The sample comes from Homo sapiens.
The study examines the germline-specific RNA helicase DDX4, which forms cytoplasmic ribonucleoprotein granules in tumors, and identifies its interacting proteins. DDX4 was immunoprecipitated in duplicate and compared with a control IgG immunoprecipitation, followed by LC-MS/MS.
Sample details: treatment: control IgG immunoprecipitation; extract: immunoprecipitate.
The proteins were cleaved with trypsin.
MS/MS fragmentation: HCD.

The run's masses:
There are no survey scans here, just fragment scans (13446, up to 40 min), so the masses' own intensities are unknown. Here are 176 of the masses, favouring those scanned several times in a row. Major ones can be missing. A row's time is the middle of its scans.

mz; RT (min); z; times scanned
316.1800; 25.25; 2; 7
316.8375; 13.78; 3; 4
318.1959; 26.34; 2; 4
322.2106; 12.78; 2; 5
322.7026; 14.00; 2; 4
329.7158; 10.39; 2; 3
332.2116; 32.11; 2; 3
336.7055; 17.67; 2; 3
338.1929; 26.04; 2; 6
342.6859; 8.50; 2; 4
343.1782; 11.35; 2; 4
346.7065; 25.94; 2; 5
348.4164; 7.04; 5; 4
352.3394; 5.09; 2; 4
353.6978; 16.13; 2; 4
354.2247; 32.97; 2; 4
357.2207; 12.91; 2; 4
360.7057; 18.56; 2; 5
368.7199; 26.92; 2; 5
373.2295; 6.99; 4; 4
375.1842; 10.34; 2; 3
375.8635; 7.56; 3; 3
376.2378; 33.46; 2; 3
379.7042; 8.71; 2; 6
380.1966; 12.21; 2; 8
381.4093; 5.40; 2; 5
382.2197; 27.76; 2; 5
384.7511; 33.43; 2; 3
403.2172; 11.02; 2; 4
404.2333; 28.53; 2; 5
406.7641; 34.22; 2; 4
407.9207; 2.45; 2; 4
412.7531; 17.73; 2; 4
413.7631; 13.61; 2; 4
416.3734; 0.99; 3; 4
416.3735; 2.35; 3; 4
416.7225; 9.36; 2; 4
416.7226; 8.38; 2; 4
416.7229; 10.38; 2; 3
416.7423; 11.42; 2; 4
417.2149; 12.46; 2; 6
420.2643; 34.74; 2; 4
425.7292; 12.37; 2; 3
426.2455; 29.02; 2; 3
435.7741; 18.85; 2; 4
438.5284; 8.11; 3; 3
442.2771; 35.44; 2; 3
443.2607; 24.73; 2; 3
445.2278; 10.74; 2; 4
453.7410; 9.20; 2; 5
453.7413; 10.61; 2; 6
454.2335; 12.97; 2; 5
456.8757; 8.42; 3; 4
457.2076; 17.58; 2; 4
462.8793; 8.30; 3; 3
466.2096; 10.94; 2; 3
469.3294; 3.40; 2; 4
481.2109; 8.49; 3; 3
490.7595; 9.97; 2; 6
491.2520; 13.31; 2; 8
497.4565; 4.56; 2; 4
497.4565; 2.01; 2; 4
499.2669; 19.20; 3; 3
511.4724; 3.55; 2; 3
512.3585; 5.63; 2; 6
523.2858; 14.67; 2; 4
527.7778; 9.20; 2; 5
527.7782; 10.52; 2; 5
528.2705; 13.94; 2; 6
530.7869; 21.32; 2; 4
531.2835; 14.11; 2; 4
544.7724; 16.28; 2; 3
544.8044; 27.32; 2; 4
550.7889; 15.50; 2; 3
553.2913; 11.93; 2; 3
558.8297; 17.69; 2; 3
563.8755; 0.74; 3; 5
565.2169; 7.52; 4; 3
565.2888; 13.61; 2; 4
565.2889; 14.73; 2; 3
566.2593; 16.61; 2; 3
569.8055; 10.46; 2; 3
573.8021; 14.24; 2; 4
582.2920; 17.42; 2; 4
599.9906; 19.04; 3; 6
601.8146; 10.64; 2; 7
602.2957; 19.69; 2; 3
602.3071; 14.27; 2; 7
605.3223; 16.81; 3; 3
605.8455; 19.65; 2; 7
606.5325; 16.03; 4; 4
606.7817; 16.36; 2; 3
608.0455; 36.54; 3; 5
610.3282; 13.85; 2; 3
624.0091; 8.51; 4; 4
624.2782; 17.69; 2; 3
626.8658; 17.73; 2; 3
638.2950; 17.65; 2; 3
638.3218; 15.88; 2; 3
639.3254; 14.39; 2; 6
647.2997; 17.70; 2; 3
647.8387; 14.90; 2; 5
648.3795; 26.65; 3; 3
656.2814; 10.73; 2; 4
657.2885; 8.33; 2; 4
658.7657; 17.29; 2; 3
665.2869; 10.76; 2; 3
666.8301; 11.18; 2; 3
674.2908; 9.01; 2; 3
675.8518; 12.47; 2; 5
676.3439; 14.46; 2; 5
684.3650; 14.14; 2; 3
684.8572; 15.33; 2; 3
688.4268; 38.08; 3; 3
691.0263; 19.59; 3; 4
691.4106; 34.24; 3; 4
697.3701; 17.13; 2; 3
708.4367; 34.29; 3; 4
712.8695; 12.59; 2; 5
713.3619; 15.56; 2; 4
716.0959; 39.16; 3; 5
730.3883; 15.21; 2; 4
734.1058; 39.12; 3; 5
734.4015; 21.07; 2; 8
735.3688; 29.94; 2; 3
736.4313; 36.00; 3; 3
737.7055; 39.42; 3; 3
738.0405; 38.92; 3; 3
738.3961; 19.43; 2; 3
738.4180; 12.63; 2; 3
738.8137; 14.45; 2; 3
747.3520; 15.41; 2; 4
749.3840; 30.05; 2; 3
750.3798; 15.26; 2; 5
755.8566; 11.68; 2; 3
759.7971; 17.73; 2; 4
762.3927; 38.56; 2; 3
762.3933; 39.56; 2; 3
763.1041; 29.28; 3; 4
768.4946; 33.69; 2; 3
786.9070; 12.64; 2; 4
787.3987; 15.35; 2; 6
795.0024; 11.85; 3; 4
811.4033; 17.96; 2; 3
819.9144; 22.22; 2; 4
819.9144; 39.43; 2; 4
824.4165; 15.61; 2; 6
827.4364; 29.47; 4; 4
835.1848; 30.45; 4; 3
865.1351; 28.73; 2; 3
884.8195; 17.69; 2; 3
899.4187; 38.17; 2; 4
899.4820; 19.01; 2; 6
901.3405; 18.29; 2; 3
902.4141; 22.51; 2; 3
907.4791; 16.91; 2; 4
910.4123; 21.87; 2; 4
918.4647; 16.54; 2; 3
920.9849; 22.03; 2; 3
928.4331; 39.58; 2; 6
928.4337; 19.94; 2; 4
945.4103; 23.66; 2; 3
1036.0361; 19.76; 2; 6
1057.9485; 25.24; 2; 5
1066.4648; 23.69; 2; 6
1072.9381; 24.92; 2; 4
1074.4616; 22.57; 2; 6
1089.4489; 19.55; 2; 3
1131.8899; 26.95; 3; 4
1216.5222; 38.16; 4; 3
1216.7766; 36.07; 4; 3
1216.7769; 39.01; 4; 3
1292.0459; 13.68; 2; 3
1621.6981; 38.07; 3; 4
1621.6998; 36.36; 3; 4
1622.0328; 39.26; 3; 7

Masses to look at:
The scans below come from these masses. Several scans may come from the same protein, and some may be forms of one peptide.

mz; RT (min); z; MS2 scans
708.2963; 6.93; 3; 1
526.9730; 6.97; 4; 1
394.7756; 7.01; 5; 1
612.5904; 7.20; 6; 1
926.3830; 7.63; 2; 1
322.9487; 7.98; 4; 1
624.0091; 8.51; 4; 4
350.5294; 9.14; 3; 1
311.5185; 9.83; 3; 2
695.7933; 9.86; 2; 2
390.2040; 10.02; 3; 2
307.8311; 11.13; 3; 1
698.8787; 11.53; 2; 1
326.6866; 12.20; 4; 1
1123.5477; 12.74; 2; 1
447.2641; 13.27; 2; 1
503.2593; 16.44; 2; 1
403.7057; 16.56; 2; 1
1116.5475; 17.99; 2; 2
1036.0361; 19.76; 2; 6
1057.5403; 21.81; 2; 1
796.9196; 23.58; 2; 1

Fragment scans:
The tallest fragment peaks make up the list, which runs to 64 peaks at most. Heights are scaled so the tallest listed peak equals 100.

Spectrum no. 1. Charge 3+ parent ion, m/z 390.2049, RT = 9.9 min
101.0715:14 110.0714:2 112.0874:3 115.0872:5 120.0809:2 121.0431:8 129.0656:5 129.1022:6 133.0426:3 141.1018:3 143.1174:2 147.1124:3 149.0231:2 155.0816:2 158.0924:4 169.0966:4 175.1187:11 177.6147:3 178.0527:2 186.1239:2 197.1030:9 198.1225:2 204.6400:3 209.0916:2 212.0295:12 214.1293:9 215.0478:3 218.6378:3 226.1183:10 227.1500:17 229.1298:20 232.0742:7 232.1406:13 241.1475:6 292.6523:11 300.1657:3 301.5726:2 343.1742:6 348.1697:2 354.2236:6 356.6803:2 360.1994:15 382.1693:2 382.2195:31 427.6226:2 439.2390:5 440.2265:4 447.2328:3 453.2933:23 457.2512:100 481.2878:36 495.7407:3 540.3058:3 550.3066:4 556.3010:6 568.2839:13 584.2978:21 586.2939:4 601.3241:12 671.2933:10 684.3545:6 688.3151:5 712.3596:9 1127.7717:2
Possible peptides:
#1 GRPAVCQPQGR	confident, 99%
Protein: Keratinocyte proline-rich protein (KPRP, Q5T749) (or a close relative), a common contaminant
Peak annotations: 101.07 is imm. Q, 112.09 is imm. R-NH3, 141.10 is int(PA-CO), 158.09 is y1-NH3, 169.10 is int(PA), 175.12 is y1, 197.10 is b2-NH3, 198.12 is int(QP-CO), 214.13 is b2, 226.12 is int(QP), 229.13 is y4^2, 232.07 is int(CQ), 232.14 is y2, 241.15 is b5^2, 292.65 is b6^2, 343.17 is y3-NH3, 348.17 is b7-NH3^2, 354.22 is a4, 356.68 is b7^2, 360.20 is y3, 382.22 is b4, 439.24 is y4-H2O, 440.23 is y4-NH3, 453.29 is a5, 457.25 is y4, 481.29 is b5, 556.30 is a6, 568.28 is y5-NH3, 584.30 is b6, 671.29 is y6-NH3, 688.32 is y6, 712.36 is b7

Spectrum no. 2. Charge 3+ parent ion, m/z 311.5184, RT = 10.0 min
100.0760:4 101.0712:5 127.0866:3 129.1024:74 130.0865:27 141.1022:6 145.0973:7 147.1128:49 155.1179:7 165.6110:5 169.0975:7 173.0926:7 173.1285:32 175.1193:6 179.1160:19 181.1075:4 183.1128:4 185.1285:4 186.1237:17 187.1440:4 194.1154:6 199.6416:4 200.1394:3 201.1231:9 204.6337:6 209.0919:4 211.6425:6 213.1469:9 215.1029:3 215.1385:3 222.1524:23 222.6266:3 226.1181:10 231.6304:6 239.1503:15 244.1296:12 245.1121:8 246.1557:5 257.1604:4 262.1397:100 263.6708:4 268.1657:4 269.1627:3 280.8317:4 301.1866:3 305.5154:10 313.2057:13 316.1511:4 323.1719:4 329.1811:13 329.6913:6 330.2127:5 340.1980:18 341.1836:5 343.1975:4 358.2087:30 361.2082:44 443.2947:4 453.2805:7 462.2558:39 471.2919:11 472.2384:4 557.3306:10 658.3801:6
Possible peptides:
#1 GKATLTVDK	confident, 99%
Peak annotations: 129.10 is y1-H2O, 130.09 is y1-NH3, 145.10 is int(AT-CO), 147.11 is y1, 169.10 is b2-NH3, 173.09 is int(AT), 173.13 is int(TV-CO), 181.11 is y3^2, 183.11 is int(TV-H2O), 186.12 is b2, 187.14 is int(TL-CO), 200.14 is int(KA), 201.12 is int(TV), 215.10 is int(VD), 215.14 is int(TL), 222.63 is y4-H2O^2, 231.63 is y4^2, 239.15 is b3-H2O, 244.13 is y2-H2O, 245.11 is y2-NH3, 257.16 is b3, 262.14 is y2, 301.19 is int(KAT), 305.52 is prec-H2O^3, 316.15 is int(TVD), 329.69 is y6-H2O^2, 330.21 is a4, 340.20 is b4-H2O, 341.18 is b4-NH3, 343.20 is y3-H2O, 358.21 is b4, 361.21 is y3, 443.29 is a5, 453.28 is b5-H2O, 462.26 is y4, 471.29 is b5, 557.33 is y5-H2O, 658.38 is y6-H2O

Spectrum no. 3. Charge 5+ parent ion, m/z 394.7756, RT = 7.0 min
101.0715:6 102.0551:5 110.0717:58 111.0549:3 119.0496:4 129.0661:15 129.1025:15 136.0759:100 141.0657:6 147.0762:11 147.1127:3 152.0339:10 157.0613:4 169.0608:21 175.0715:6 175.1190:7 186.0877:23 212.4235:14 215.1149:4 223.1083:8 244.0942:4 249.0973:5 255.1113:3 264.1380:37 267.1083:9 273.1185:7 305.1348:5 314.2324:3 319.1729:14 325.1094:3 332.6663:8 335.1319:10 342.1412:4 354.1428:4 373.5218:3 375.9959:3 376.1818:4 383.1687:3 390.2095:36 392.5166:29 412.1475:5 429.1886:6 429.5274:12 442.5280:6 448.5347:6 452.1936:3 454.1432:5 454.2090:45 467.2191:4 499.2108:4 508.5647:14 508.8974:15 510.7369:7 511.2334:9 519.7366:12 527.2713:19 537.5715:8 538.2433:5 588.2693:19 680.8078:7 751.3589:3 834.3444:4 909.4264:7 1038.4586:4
Possible peptides:
#1 GQSSSYGQHESASHHASGR	confident, 99%
Protein: Hornerin (HRNR, Q86YZ3), a common contaminant
Peak annotations: 101.07 is imm. Q, 102.06 is imm. E, 110.07 is imm. H, 136.08 is imm. Y, 147.08 is int(SS-CO), 157.06 is int(SS-H2O), 169.06 is b2-NH3, 175.07 is int(SS), 175.12 is y1, 186.09 is b2, 215.11 is y2-NH3, 249.10 is int(HE-H2O), 255.11 is b3-H2O, 264.14 is y5^2, 267.11 is int(HE), 273.12 is b3, 319.17 is y3, 332.67 is y6^2, 342.14 is b4-H2O, 354.14 is int(HES), 376.18 is y7^2, 383.17 is int(SASH), 390.21 is y4, 392.52 is y11^3, 454.21 is y13^3, 508.56 is y14^3, 508.90 is y14^3+i, 510.74 is y10-H2O^2, 511.23 is y10-NH3^2, 519.74 is y10^2, 527.27 is y5, 537.57 is y15^3, 588.27 is y11^2, 680.81 is y13^2, 751.36 is y7, 909.43 is y9, 1038.46 is y10

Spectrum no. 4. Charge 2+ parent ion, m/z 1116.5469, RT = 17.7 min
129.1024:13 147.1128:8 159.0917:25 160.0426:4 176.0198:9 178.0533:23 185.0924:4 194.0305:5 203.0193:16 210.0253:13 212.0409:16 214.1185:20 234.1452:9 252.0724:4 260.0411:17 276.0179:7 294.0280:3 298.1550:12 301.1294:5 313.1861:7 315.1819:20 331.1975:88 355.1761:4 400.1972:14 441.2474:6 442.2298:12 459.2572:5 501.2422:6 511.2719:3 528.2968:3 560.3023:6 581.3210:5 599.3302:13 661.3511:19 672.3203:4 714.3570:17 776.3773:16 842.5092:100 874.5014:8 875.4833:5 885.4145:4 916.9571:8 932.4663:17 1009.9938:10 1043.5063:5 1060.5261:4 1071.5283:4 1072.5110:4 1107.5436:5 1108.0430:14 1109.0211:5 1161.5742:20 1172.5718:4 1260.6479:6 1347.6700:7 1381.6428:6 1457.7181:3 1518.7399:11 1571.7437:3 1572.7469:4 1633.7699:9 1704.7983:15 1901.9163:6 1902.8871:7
Possible peptides:
#1 VNWKADGNSVTQGVDTTQPSK	confident, 99%
Peak annotations: 129.10 is y1-H2O, 147.11 is y1, 159.09 is imm. W, 185.09 is int(PS), 214.12 is b2, 234.15 is y2, 301.13 is int(NW), 313.19 is y3-H2O, 315.18 is int(WK), 331.20 is y3, 400.20 is b3, 441.25 is y4-H2O, 442.23 is y4-NH3, 459.26 is y4, 501.24 is int(WKAD), 511.27 is b4-NH3, 528.30 is b4, 560.30 is y5, 581.32 is b5-H2O, 599.33 is b5, 661.35 is y6, 714.36 is b6, 776.38 is y7, 885.41 is b8, 916.96 is y18^2, 932.47 is y9, 1009.99 is y19^2, 1043.51 is b20^2, 1060.53 is y10, 1071.53 is b10, 1107.54 is prec-H2O^2, 1108.04 is prec-NH3^2, 1161.57 is y11, 1172.57 is b11, 1260.65 is y12, 1347.67 is y13, 1518.74 is y15, 1571.74 is b15, 1572.75 is b15+i, 1633.77 is y16, 1704.80 is y17, 1901.92 is b18

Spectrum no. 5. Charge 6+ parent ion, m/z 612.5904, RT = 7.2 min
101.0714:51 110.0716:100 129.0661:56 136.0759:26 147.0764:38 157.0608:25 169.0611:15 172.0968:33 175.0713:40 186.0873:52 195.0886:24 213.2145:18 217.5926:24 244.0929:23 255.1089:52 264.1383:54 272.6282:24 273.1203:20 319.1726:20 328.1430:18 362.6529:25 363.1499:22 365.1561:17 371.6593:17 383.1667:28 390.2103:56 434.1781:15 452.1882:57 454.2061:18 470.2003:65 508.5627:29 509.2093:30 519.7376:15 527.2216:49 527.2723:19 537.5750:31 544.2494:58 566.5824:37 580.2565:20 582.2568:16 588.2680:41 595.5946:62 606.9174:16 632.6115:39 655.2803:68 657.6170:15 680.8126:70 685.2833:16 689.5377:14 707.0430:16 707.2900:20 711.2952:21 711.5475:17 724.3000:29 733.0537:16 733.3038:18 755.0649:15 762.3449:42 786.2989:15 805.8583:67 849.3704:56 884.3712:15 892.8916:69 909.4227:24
Compared with scan 3, this peptide measures about 1700.66 Da heavier. Recurring here: that scan's y5^2, y9, y10^2, y11^2, y13^2, y13^3, y14^3 and y15^3.
Possible peptides:
#1 HGSTSGQSSSSGQHDSSSGQSSSYGQHESASHHASGR	probable, 90%
Protein: Hornerin (HRNR, Q86YZ3), a common contaminant
Peak annotations: 101.07 is imm. Q, 110.07 is imm. H, 136.08 is imm. Y, 147.08 is int(SS-CO), 157.06 is int(SS-H2O), 175.07 is int(SS), 186.09 is int(GQ), 195.09 is b2, 255.11 is b6-H2O^2, 264.14 is y5^2, 273.12 is int(SGQ), 319.17 is y3, 328.14 is b7^2, 362.65 is b8-H2O^2, 363.15 is b8-NH3^2, 365.16 is b4-H2O, 371.66 is b8^2, 383.17 is b4, 390.21 is y4, 452.19 is b5-H2O, 454.21 is y13^3, 470.20 is b5, 508.56 is y14^3, 509.21 is b6-H2O, 519.74 is y10^2, 527.22 is b6, 527.27 is y5, 537.58 is y15^3, 566.58 is y16^3, 588.27 is y11^2, 595.59 is y17^3, 655.28 is b7, 680.81 is y13^2, 724.30 is b8-H2O, 762.34 is y14^2, 805.86 is y15^2, 849.37 is y16^2, 884.37 is y17-NH3^2, 892.89 is y17^2, 909.42 is y9

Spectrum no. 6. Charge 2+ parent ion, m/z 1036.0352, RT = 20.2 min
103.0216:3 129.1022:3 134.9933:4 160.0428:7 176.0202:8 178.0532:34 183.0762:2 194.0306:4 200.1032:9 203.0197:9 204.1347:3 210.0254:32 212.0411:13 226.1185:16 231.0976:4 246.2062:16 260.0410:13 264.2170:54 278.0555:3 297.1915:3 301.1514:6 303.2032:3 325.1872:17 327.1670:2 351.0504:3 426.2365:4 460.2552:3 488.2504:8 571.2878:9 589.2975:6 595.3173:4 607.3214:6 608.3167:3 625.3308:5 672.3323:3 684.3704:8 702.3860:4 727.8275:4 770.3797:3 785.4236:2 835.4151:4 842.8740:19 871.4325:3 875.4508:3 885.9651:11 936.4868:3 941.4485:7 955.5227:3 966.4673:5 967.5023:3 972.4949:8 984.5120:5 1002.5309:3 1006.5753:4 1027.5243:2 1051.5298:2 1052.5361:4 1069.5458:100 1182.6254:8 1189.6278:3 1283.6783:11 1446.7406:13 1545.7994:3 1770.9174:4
Possible peptides:
#1 AQTPQVYTIPPPREQMSK	confident, 99%
Peak annotations: 129.10 is y1-H2O, 183.08 is b2-NH3, 200.10 is b2, 301.15 is b3, 325.19 is int(PQV), 327.17 is int(QTP), 426.24 is int(TPQV), 488.25 is int(PQVY), 589.30 is int(PQVYT), 607.32 is b6-H2O, 608.32 is int(PPREQ), 625.33 is b6, 702.39 is int(PQVYTI), 770.38 is b7-H2O, 871.43 is b8-H2O, 885.97 is y15^2, 936.49 is y16^2, 972.49 is y8, 984.51 is b9-H2O, 1002.53 is b9, 1027.52 is prec-NH3^2, 1051.53 is y9-H2O, 1069.55 is y9, 1182.63 is y10, 1283.68 is y11, 1446.74 is y12, 1545.80 is y13, 1770.92 is y15

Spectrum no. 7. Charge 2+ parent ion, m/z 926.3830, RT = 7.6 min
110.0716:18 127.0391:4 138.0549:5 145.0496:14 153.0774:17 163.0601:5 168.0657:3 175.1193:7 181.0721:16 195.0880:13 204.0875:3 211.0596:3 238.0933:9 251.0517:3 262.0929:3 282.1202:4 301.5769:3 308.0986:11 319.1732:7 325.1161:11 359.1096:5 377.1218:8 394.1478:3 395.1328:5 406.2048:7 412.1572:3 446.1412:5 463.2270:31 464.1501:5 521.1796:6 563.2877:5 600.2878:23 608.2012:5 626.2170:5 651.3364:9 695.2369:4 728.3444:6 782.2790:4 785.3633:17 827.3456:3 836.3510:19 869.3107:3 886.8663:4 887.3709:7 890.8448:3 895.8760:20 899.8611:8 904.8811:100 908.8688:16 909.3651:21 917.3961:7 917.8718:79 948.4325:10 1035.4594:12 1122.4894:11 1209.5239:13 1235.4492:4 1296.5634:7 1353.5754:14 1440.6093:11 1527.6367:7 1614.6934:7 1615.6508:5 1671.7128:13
Possible peptides:
#1 [Carbamyl]-HGSSSGSSSSYGQHGSGSR	probable, 90%
Protein: Hornerin (HRNR, Q86YZ3), a common contaminant
Peak annotations: 110.07 is imm. H, 153.08 is a1, 175.12 is y1, 181.07 is b1, 195.09 is int(HG), 238.09 is b2, 282.12 is int(HGS), 319.17 is y3, 394.15 is b4-H2O, 406.20 is y4, 412.16 is b4, 463.23 is y5, 600.29 is y6, 728.34 is y7, 785.36 is y8, 827.35 is y18-H2O^2, 836.35 is y18^2, 917.87 is prec-NH3^2, 948.43 is y9, 1035.46 is y10, 1122.49 is y11, 1209.52 is y12, 1235.45 is b13-NH3, 1296.56 is y13, 1353.58 is y14, 1440.61 is y15, 1527.64 is y16, 1671.71 is y18

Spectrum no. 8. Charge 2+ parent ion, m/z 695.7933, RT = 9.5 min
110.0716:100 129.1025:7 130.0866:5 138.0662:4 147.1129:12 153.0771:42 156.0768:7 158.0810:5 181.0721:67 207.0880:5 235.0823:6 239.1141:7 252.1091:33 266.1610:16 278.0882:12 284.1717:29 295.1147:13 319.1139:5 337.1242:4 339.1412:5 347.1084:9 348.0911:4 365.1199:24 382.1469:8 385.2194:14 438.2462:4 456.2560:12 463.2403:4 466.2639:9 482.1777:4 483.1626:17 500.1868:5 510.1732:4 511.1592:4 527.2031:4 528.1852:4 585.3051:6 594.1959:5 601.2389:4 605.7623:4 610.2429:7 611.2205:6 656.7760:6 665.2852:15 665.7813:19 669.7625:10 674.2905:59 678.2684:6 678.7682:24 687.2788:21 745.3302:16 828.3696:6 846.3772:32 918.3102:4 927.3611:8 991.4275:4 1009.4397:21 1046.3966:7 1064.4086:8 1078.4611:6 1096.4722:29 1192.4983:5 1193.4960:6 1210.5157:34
Possible peptides:
#1 [Carbamyl]-HNSYTC[Carbamidomethyl]EATHK	probable, 90%
Peak annotations: 110.07 is imm. H, 129.10 is y1-H2O, 130.09 is y1-NH3, 147.11 is y1, 153.08 is a1, 181.07 is b1, 239.11 is int(TH), 266.16 is y2-H2O, 278.09 is b2-NH3, 284.17 is y2, 295.11 is b2, 365.12 is b3-NH3, 382.15 is b3, 385.22 is y3, 438.25 is y4-H2O, 456.26 is y4, 527.20 is b4-H2O, 528.19 is b4-NH3, 585.31 is y5, 605.76 is y10^2, 687.28 is prec-NH3^2, 745.33 is y6, 828.37 is y7-H2O, 846.38 is y7, 918.31 is b7-NH3, 991.43 is y8-H2O, 1009.44 is y8, 1078.46 is y9-H2O, 1096.47 is y9, 1192.50 is y10-H2O, 1193.50 is y10-NH3, 1210.52 is y10

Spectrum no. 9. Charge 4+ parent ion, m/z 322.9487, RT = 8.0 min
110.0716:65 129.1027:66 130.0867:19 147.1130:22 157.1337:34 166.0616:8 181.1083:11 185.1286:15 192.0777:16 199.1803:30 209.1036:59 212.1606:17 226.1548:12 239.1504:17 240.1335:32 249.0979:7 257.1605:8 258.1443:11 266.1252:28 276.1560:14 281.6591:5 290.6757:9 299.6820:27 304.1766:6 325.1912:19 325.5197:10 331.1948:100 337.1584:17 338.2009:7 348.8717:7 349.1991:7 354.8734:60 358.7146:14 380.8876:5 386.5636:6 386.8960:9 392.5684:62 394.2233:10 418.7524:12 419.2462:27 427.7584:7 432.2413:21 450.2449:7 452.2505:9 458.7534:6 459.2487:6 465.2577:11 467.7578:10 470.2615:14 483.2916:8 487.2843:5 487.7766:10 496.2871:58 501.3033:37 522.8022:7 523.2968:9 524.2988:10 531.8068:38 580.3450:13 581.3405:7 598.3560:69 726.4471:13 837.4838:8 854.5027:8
Possible peptides:
#1 LLAHQKPPKEK	confident, 99%
Protein: ATP-dependent 6-phosphofructokinase, liver type (PFKL, P17858)
Peak annotations: 110.07 is imm. H, 129.10 is y1-H2O, 130.09 is y1-NH3, 147.11 is y1, 157.13 is int(LA-CO), 181.11 is int(AH-CO), 185.13 is int(LA), 199.18 is a2, 209.10 is int(AH), 226.15 is int(KP), 257.16 is int(QK), 258.14 is y2-H2O, 266.13 is int(HQ), 276.16 is y2, 290.68 is y5-H2O^2, 299.68 is y5^2, 331.19 is y8^3, 354.87 is y9^3, 392.57 is y10^3, 418.75 is y7-H2O^2, 419.25 is y7-NH3^2, 427.76 is y7^2, 450.24 is int(LAHQ), 452.25 is int(PPKE), 465.26 is int(AHQK), 483.29 is y4-H2O, 487.28 is y8-H2O^2, 487.78 is y8-NH3^2, 496.29 is y8^2, 501.30 is y4, 522.80 is y9-H2O^2, 523.30 is y9-NH3^2, 531.81 is y9^2, 580.35 is y5-H2O, 598.36 is y5, 726.45 is y6, 837.48 is y7-NH3, 854.50 is y7

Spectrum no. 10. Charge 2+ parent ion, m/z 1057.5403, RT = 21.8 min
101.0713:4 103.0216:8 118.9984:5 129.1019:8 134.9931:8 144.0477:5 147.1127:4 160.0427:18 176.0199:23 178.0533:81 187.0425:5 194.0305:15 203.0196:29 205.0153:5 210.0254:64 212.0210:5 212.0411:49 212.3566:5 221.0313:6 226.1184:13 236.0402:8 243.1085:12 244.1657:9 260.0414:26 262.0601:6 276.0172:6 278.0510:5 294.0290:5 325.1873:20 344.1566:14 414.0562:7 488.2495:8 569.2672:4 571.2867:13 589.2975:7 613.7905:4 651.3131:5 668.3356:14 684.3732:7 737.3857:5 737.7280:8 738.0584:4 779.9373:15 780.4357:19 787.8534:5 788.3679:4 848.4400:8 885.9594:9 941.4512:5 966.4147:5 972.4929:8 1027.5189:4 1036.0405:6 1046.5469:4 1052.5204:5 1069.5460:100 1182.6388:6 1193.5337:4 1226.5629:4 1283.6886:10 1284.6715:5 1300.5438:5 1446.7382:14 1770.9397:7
Compared with scan 6, this peptide measures about 43.01 Da heavier. Recurring here: that scan's y8, y9, y10, y11, y12 and y15^2. Moved by the same mass: scan 6's b2 to 243.11, b3 to 344.16, b6 to 668.34.
Possible peptides:
#1 [Carbamyl]-AQTPQVYTIPPPREQMSK	likely, 80%
Peak annotations: 101.07 is imm. Q, 129.10 is y1-H2O, 147.11 is y1, 243.11 is b2, 325.19 is int(PQV), 344.16 is b3, 488.25 is int(PQVY), 569.27 is b5, 589.30 is int(PQVYT), 651.31 is b6-NH3, 668.34 is b6, 885.96 is y15^2, 972.49 is y8, 1027.52 is b9-H2O, 1052.52 is y9-NH3, 1069.55 is y9, 1182.64 is y10, 1283.69 is y11, 1446.74 is y12

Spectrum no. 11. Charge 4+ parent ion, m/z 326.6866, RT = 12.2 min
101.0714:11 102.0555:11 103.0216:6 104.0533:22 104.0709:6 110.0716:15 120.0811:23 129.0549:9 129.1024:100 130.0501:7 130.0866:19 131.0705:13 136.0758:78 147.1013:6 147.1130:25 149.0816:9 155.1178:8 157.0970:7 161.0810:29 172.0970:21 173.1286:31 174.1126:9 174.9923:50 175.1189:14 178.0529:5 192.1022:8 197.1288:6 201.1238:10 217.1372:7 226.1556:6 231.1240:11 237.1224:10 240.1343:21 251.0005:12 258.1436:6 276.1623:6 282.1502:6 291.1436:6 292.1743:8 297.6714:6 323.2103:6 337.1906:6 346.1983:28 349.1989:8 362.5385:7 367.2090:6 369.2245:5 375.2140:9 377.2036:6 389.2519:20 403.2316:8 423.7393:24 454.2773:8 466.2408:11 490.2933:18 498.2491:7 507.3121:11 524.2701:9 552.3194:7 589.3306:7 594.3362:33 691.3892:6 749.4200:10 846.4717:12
Possible peptides:
#1 TVEKPPKFTEK	confident, 99%
Protein: Spectrin beta chain, non-erythrocytic 1 (SPTBN1, Q01082) (or a close relative)
Peak annotations: 102.06 is imm. E, 120.08 is imm. F, 129.10 is y1-H2O, 130.09 is y1-NH3, 147.11 is y1, 173.13 is a2, 201.12 is b2, 258.14 is y2-H2O, 323.21 is int(KPP), 375.21 is y6^2, 377.20 is y3, 423.74 is y7^2, 524.27 is y4, 749.42 is y6, 846.47 is y7

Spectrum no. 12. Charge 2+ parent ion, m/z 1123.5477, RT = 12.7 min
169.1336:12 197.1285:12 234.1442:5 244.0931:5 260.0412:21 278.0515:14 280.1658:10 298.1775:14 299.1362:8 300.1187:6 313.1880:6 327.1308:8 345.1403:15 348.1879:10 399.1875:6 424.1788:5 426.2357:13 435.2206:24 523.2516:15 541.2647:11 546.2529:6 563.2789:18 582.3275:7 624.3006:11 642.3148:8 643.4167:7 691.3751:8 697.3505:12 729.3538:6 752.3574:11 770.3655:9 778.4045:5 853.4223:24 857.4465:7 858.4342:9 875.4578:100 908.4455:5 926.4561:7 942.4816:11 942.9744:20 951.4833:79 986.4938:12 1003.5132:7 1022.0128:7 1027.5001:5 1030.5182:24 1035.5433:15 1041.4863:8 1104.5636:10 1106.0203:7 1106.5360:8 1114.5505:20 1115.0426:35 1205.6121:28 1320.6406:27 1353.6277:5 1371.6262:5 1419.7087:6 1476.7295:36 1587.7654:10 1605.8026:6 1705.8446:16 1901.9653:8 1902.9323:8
Possible peptides: not identified

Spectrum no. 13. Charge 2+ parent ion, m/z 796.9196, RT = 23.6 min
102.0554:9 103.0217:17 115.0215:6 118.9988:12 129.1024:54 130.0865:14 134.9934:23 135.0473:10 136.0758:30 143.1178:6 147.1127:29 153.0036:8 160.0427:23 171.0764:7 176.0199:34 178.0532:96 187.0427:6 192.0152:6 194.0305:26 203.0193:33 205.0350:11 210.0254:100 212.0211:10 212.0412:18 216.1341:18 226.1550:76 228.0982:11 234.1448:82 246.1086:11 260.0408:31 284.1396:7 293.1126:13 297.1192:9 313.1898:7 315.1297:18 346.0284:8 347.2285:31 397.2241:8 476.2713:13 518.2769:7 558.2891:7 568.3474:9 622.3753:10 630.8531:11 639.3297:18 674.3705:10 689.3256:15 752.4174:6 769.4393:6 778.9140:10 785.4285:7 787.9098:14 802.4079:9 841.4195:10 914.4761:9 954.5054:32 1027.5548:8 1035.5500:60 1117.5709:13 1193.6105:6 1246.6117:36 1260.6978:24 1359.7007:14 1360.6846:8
Possible peptides:
#1 SGTSPKPWIYEISK	confident, 99%
Peak annotations: 102.06 is imm. E, 129.10 is y1-H2O, 130.09 is y1-NH3, 136.08 is imm. Y, 147.11 is y1, 216.13 is y2-H2O, 226.16 is int(PK), 228.10 is b3-H2O, 234.14 is y2, 246.11 is b3, 284.14 is int(PW), 293.11 is int(YE), 315.13 is b4-H2O, 347.23 is y3, 397.22 is int(PWI), 476.27 is y4, 518.28 is y8^2, 558.29 is b6, 622.38 is int(PKPWI), 630.85 is y10^2, 639.33 is y5, 674.37 is y11^2, 689.33 is int(PWIYE), 752.42 is y6, 787.91 is prec-H2O^2, 802.41 is int(PWIYEI), 841.42 is b8, 954.51 is b9, 1035.55 is y8, 1117.57 is b10, 1246.61 is b11, 1260.70 is y10, 1359.70 is b12

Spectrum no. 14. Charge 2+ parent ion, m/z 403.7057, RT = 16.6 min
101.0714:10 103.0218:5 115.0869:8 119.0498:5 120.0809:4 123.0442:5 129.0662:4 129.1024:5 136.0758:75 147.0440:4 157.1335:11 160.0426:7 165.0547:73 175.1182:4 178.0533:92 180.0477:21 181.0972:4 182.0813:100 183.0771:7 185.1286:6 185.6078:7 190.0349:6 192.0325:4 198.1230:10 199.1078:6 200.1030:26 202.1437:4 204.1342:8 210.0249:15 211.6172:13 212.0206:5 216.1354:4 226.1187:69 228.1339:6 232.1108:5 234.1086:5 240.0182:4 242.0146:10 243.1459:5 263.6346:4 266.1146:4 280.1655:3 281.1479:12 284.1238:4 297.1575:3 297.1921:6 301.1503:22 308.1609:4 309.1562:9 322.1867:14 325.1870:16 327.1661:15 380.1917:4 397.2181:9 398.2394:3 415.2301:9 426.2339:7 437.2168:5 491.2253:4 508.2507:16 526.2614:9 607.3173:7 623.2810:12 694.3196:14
Against scan 6, the neutral mass is about 1264.66 Da lighter. Recurring here: scan 6's b2 and b3. Shifted by that mass: scan 6's y12 to 182.08 (y1 here), y13 to 281.15 (y2 here).
Possible peptides:
#1 AQTPQVY	probable, 85%
Peak annotations: 101.07 is imm. Q, 136.08 is imm. Y, 182.08 is y1, 183.08 is b2-NH3, 200.10 is b2, 281.15 is y2, 284.12 is b3-NH3, 301.15 is b3, 309.16 is int(QTP-H2O), 325.19 is int(PQV), 327.17 is int(QTP), 380.19 is b4-H2O, 426.23 is int(TPQV), 508.25 is b5-H2O, 526.26 is b5

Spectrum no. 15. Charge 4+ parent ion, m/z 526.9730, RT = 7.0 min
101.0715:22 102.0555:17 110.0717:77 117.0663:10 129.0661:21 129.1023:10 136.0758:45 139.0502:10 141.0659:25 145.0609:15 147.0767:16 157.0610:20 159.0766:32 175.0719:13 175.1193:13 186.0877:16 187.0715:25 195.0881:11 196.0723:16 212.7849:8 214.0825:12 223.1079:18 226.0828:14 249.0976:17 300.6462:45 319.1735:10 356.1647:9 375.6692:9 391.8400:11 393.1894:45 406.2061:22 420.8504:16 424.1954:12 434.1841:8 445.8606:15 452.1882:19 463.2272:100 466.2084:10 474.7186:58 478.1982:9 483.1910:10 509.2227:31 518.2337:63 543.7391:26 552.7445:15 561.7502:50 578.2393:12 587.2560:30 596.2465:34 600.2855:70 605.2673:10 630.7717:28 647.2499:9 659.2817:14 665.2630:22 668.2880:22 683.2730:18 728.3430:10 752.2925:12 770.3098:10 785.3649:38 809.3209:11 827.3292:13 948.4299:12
Relative to scan 7, the neutral mass is about 253.11 Da heavier. Recurring here: that scan's y1, y3, y4, y5, y6, y7, y8 and y9.
Possible peptides:
#1 GEQHGSSSGS[Dehydrated]SSSYGQHGSGSR	likely, 70%
#2 GEQHGSSSGSSS[Dehydrated]SYGQHGSGSR	unlikely, 5%
#3 GEQHGSSSGSS[Dehydrated]SSYGQHGSGSR	unlikely, 5%
These differ only in where the modification sits.
Protein: Hornerin (HRNR, Q86YZ3), a common contaminant
Peak annotations (best match): 101.07 is imm. Q, 102.06 is imm. E, 110.07 is imm. H, 117.07 is int(GS-CO), 129.07 is int(S[Dehydrated]S-CO), 136.08 is imm. Y, 139.05 is int(S[Dehydrated]S-H2O), 145.06 is int(GS), 147.08 is int(SS-CO), 157.06 is int(S[Dehydrated]S), 159.08 is a2, 175.07 is int(SS), 175.12 is y1, 186.09 is int(GQ), 187.07 is b2, 195.09 is int(HG), 196.07 is int(SGS[Dehydrated]-H2O), 214.08 is int(SGS[Dehydrated]), 300.65 is y6^2, 319.17 is y3, 356.16 is y7-NH3^2, 393.19 is y8^2, 406.21 is y4, 424.20 is a4, 445.86 is y14^3, 452.19 is b4, 463.23 is y5, 466.21 is y9-NH3^2, 474.72 is y9^2, 483.19 is b11-H2O^2, 518.23 is y10^2, 552.74 is y11-H2O^2, 561.75 is y11^2, 596.25 is b6, 600.29 is y6, 605.27 is y12^2, 630.77 is y13-H2O^2, 659.28 is y14-H2O^2, 665.26 is b7-H2O, 668.29 is y14^2, 683.27 is b7, 728.34 is y7, 752.29 is b8-H2O, 770.31 is b8, 785.36 is y8, 809.32 is b9-H2O, 827.33 is b9, 948.43 is y9

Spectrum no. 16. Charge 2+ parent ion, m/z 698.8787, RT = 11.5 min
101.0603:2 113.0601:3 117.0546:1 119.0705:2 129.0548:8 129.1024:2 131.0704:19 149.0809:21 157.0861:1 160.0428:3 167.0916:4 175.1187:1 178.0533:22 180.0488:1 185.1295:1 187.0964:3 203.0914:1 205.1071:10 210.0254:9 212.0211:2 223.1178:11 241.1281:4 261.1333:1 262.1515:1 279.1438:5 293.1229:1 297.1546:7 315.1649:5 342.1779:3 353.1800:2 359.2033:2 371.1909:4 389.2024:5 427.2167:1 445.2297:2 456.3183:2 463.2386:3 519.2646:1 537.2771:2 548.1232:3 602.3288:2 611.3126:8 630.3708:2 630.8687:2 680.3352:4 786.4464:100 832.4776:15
Possible peptides: unidentified

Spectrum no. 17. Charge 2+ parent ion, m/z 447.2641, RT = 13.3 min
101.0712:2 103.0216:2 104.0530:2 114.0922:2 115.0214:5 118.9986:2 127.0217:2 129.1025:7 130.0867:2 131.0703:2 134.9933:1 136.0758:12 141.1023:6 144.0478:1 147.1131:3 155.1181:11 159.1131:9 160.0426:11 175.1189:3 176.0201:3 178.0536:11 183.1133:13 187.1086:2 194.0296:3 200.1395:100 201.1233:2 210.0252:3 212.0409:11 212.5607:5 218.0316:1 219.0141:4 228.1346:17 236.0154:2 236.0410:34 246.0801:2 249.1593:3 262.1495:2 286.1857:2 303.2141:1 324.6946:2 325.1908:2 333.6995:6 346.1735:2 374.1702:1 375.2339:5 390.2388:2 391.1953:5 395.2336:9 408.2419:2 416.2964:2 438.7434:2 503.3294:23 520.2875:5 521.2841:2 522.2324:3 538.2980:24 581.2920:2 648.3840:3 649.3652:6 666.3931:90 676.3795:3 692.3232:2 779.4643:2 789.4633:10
Possible peptides:
#1 NIYSIRK	confident, 99%
Protein: Immunoglobulin G-binding protein A (spa, P38507, Staphylococcus aureus), a common contaminant
Peak annotations: 129.10 is y1-H2O, 130.09 is y1-NH3, 136.08 is imm. Y, 147.11 is y1, 183.11 is int(SI-H2O), 200.14 is a2, 201.12 is int(SI), 228.13 is b2, 286.19 is y2-NH3, 303.21 is y2, 324.69 is y5-H2O^2, 325.19 is y5-NH3^2, 333.70 is y5^2, 374.17 is b3-NH3, 390.24 is y6^2, 391.20 is b3, 416.30 is y3, 438.74 is prec-NH3^2, 503.33 is y4, 520.29 is int(YSIR), 648.38 is y5-H2O, 649.37 is y5-NH3, 666.39 is y5, 779.46 is y6

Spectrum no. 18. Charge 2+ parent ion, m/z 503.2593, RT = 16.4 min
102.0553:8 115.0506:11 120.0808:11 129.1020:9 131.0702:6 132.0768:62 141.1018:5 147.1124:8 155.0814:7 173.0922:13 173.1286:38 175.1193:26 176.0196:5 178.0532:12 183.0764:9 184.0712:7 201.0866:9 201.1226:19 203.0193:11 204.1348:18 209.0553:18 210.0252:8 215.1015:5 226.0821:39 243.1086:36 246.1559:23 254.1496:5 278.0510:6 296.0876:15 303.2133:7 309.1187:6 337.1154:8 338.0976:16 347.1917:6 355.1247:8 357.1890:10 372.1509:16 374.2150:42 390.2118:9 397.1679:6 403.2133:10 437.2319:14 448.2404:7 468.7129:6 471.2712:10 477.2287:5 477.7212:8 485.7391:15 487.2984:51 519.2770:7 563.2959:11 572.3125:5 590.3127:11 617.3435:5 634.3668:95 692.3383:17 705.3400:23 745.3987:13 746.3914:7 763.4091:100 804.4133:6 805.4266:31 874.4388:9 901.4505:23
Possible peptides:
#1 NQEFLQAR	confident, 99%
Protein: Nestin (NES, P48681)
Peak annotations: 102.06 is imm. E, 120.08 is imm. F, 175.12 is y1, 226.08 is b2-NH3, 243.11 is b2, 246.16 is y2, 355.12 is b3-NH3, 357.19 is y3-NH3, 372.15 is b3, 374.22 is y3, 437.23 is y7-H2O^2, 487.30 is y4, 617.34 is y5-NH3, 634.37 is y5, 745.40 is y6-H2O, 763.41 is y6, 874.44 is y7-NH3

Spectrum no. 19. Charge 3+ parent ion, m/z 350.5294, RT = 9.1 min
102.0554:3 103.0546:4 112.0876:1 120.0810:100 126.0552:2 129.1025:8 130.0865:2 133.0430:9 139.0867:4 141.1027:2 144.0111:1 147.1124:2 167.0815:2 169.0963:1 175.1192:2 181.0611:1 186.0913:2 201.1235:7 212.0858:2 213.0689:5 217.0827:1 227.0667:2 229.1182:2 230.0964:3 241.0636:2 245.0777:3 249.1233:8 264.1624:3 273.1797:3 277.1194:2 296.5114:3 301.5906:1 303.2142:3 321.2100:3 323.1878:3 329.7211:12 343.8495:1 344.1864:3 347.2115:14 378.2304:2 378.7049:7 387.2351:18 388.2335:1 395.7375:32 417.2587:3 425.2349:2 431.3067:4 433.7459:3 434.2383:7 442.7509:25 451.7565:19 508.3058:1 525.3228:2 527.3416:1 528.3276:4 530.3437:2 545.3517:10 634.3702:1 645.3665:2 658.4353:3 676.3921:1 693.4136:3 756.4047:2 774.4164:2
Possible peptides:
#1 FEDLNKRK	confident, 99%
Protein: Guanine nucleotide-binding protein G(i) subunit alpha-2 (GNAI2, P04899) (or a close relative)
Peak annotations: 102.06 is imm. E, 112.09 is imm. R-NH3, 120.08 is imm. F, 129.10 is y1-H2O, 130.09 is y1-NH3, 147.11 is y1, 201.12 is int(DL-CO), 217.08 is int(ED-CO), 227.07 is int(ED-H2O), 229.12 is int(DL), 245.08 is int(ED), 249.12 is a2, 273.18 is y4^2, 277.12 is b2, 303.21 is y2, 321.21 is y5-NH3^2, 329.72 is y5^2, 378.23 is y6-H2O^2, 387.24 is y6^2, 431.31 is y3, 442.75 is y7-H2O^2, 451.76 is y7^2, 527.34 is y4-H2O, 528.33 is y4-NH3, 545.35 is y4, 658.44 is y5

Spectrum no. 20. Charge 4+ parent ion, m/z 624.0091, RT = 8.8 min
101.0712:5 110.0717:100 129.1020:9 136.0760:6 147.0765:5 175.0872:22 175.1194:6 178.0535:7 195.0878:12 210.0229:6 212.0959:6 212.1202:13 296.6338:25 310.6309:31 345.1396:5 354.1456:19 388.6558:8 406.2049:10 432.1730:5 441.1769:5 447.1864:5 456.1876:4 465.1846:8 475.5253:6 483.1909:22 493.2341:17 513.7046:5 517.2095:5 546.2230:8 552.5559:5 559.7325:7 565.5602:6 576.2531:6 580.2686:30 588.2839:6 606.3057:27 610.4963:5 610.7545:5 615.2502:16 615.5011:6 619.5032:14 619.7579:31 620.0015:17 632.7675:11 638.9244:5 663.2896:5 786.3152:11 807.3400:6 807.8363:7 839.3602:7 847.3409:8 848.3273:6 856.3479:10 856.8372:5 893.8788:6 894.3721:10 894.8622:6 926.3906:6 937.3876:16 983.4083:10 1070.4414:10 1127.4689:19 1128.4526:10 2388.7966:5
Possible peptides:
#1 HGSGSGHSSSYGQHGSGSGW[Oxidation]SSSSGR	probable, 90%
Protein: Hornerin (HRNR, Q86YZ3), a common contaminant
Peak annotations: 101.07 is imm. Q, 110.07 is imm. H, 136.08 is imm. Y, 175.12 is y1, 195.09 is b2, 310.63 is b7^2, 345.14 is b8-H2O^2, 354.15 is b8^2, 388.66 is b9-H2O^2, 406.20 is y4, 432.17 is b10-H2O^2, 441.18 is b10^2, 456.19 is b14^3, 465.18 is b6-H2O, 483.19 is b6, 493.23 is y5, 513.70 is b11-H2O^2, 580.27 is y6, 615.25 is b13^2, 619.50 is prec-H2O^4, 619.76 is prec-NH3^4, 632.77 is y13^2, 839.36 is y8, 847.34 is b19-H2O^2, 856.35 is b19^2, 893.88 is y18^2, 926.39 is y9, 937.39 is y19^2, 983.41 is y10, 1070.44 is y11, 1127.47 is y12

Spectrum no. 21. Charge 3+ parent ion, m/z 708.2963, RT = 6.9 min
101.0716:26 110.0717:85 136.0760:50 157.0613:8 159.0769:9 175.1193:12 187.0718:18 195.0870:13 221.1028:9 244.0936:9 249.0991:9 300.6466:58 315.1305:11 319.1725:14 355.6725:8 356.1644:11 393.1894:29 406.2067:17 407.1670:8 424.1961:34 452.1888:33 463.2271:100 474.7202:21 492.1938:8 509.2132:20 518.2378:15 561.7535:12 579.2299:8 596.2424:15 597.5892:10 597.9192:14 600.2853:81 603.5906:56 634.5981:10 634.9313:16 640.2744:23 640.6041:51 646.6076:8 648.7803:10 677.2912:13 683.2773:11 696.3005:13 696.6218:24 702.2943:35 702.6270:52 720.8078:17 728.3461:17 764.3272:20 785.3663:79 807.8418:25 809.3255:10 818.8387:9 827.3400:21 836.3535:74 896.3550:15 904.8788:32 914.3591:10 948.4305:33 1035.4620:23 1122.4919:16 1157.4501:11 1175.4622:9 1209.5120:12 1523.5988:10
Against scan 7, the neutral mass is about 271.12 Da heavier. Shared peaks include that scan's y6, y7, y8, y9, y10, y11, y12 and y18^2. Shifted by that mass: that scan's b1 to 452.19 (b4 here), b2 to 509.21 (b5 here), b4 to 683.28 (b7 here).
Possible peptides:
#1 GEQHGSSSGSSSSYGQHGSGSR	confident, 99%
Protein: Hornerin (HRNR, Q86YZ3), a common contaminant
Peak annotations: 101.07 is imm. Q, 110.07 is imm. H, 136.08 is imm. Y, 159.08 is a2, 175.12 is y1, 187.07 is b2, 195.09 is int(HG), 300.65 is y6^2, 315.13 is b3, 319.17 is y3, 355.67 is y7-H2O^2, 356.16 is y7-NH3^2, 393.19 is y8^2, 406.21 is y4, 424.20 is a4, 452.19 is b4, 463.23 is y5, 474.72 is y9^2, 492.19 is b11-H2O^2, 509.21 is b5, 518.24 is y10^2, 561.75 is y11^2, 579.23 is b13-H2O^2, 596.24 is b6, 600.29 is y6, 603.59 is y19^3, 640.27 is y13-NH3^2, 648.78 is y13^2, 677.29 is y14^2, 683.28 is b7, 702.29 is prec-H2O^3, 702.63 is prec-NH3^3, 720.81 is y15^2, 728.35 is y7, 764.33 is y16^2, 785.37 is y8, 807.84 is y17^2, 809.33 is b9-H2O, 827.34 is b9, 836.35 is y18^2, 896.36 is b10-H2O, 904.88 is y19^2, 914.36 is b10, 948.43 is y9, 1035.46 is y10, 1122.49 is y11, 1157.45 is b13-H2O, 1175.46 is b13, 1209.51 is y12, 1523.60 is b16

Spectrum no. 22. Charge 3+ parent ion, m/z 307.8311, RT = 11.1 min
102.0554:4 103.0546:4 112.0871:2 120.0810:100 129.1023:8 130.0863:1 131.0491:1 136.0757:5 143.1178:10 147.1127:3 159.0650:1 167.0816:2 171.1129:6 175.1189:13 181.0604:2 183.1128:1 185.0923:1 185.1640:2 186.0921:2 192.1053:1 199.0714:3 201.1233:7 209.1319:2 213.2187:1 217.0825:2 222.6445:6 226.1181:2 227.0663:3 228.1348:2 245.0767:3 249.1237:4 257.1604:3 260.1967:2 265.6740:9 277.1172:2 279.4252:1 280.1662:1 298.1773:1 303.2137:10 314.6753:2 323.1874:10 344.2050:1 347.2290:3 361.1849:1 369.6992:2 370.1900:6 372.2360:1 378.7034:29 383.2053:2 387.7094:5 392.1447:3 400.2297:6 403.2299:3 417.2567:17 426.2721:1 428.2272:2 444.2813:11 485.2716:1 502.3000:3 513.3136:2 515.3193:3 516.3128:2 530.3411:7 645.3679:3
Relative to scan 19, this peptide measures about 128.09 Da lighter. Recurring here: scan 19's b2. Shifted by that mass, divided by the ion's charge: that scan's y2 to 175.12 (y1 here), y3 to 303.21 (y2 here), y4 to 417.26 (y3 here), y4^2 to 209.13 (y3^2 here), y5 to 530.34 (y4 here).
Possible peptides:
#1 FEDLNKR	confident, 99%
Protein: Guanine nucleotide-binding protein G(i) subunit alpha-2 (GNAI2, P04899) (or a close relative)
Peak annotations: 102.06 is imm. E, 112.09 is imm. R-NH3, 120.08 is imm. F, 175.12 is y1, 209.13 is y3^2, 217.08 is int(ED-CO), 227.07 is int(ED-H2O), 228.13 is int(LN), 245.08 is int(ED), 249.12 is a2, 257.16 is y4-NH3^2, 265.67 is y4^2, 277.12 is b2, 303.21 is y2, 314.68 is y5-NH3^2, 323.19 is y5^2, 378.70 is y6-H2O^2, 387.71 is y6^2, 392.14 is b3, 400.23 is y3-NH3, 417.26 is y3, 513.31 is y4-NH3, 530.34 is y4, 645.37 is y5

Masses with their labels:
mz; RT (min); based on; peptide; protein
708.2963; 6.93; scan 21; GEQHGSSSGSSSSYGQHGSGSR; HRNR, a contaminant
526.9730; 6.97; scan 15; GEQHGSSSGS[Dehydrated]SSSYGQHGSGSR (site uncertain); HRNR, a contaminant
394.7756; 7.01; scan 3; GQSSSYGQHESASHHASGR; HRNR, a contaminant
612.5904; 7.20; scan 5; HGSTSGQSSSSGQHDSSSGQSSSYGQHESASHHASGR; HRNR, a contaminant
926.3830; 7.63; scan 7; [Carbamyl]-HGSSSGSSSSYGQHGSGSR; HRNR, a contaminant
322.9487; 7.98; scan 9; LLAHQKPPKEK; PFKL
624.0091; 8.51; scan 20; HGSGSGHSSSYGQHGSGSGW[Oxidation]SSSSGR; HRNR, a contaminant
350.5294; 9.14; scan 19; FEDLNKRK; GNAI2 (or a close relative)
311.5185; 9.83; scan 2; GKATLTVDK; -
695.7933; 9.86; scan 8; [Carbamyl]-HNSYTC[Carbamidomethyl]EATHK; -
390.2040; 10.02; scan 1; GRPAVCQPQGR; KPRP (or a close relative), a contaminant
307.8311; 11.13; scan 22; FEDLNKR; GNAI2 (or a close relative)
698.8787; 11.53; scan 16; no label; -
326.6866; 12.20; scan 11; TVEKPPKFTEK; SPTBN1 (or a close relative)
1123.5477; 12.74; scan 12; no label; -
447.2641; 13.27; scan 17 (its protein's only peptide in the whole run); NIYSIRK; spa of Staphylococcus aureus, a contaminant (rests on one peptide)
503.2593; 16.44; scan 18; NQEFLQAR; NES
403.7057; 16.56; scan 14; AQTPQVY; -
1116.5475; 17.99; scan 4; VNWKADGNSVTQGVDTTQPSK; -
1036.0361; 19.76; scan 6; AQTPQVYTIPPPREQMSK; -
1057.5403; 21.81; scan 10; [Carbamyl]-AQTPQVYTIPPPREQMSK (uncertain); -
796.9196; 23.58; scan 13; SGTSPKPWIYEISK; -

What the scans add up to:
- Scans 3, 5, 7, 15, 20 and 21: 5 peptides of Hornerin (HRNR, Q86YZ3), a common contaminant. These scans cover residues 844-880, 973-991, 1365-1390 and 1910-1931 of its 2850 residues.
- Scans 19 and 22: 2 peptides of Guanine nucleotide-binding protein G(i) subunit alpha-2 (GNAI2, P04899). These scans cover residues 308-315 of its 355 residues. Each could also come from a close relative.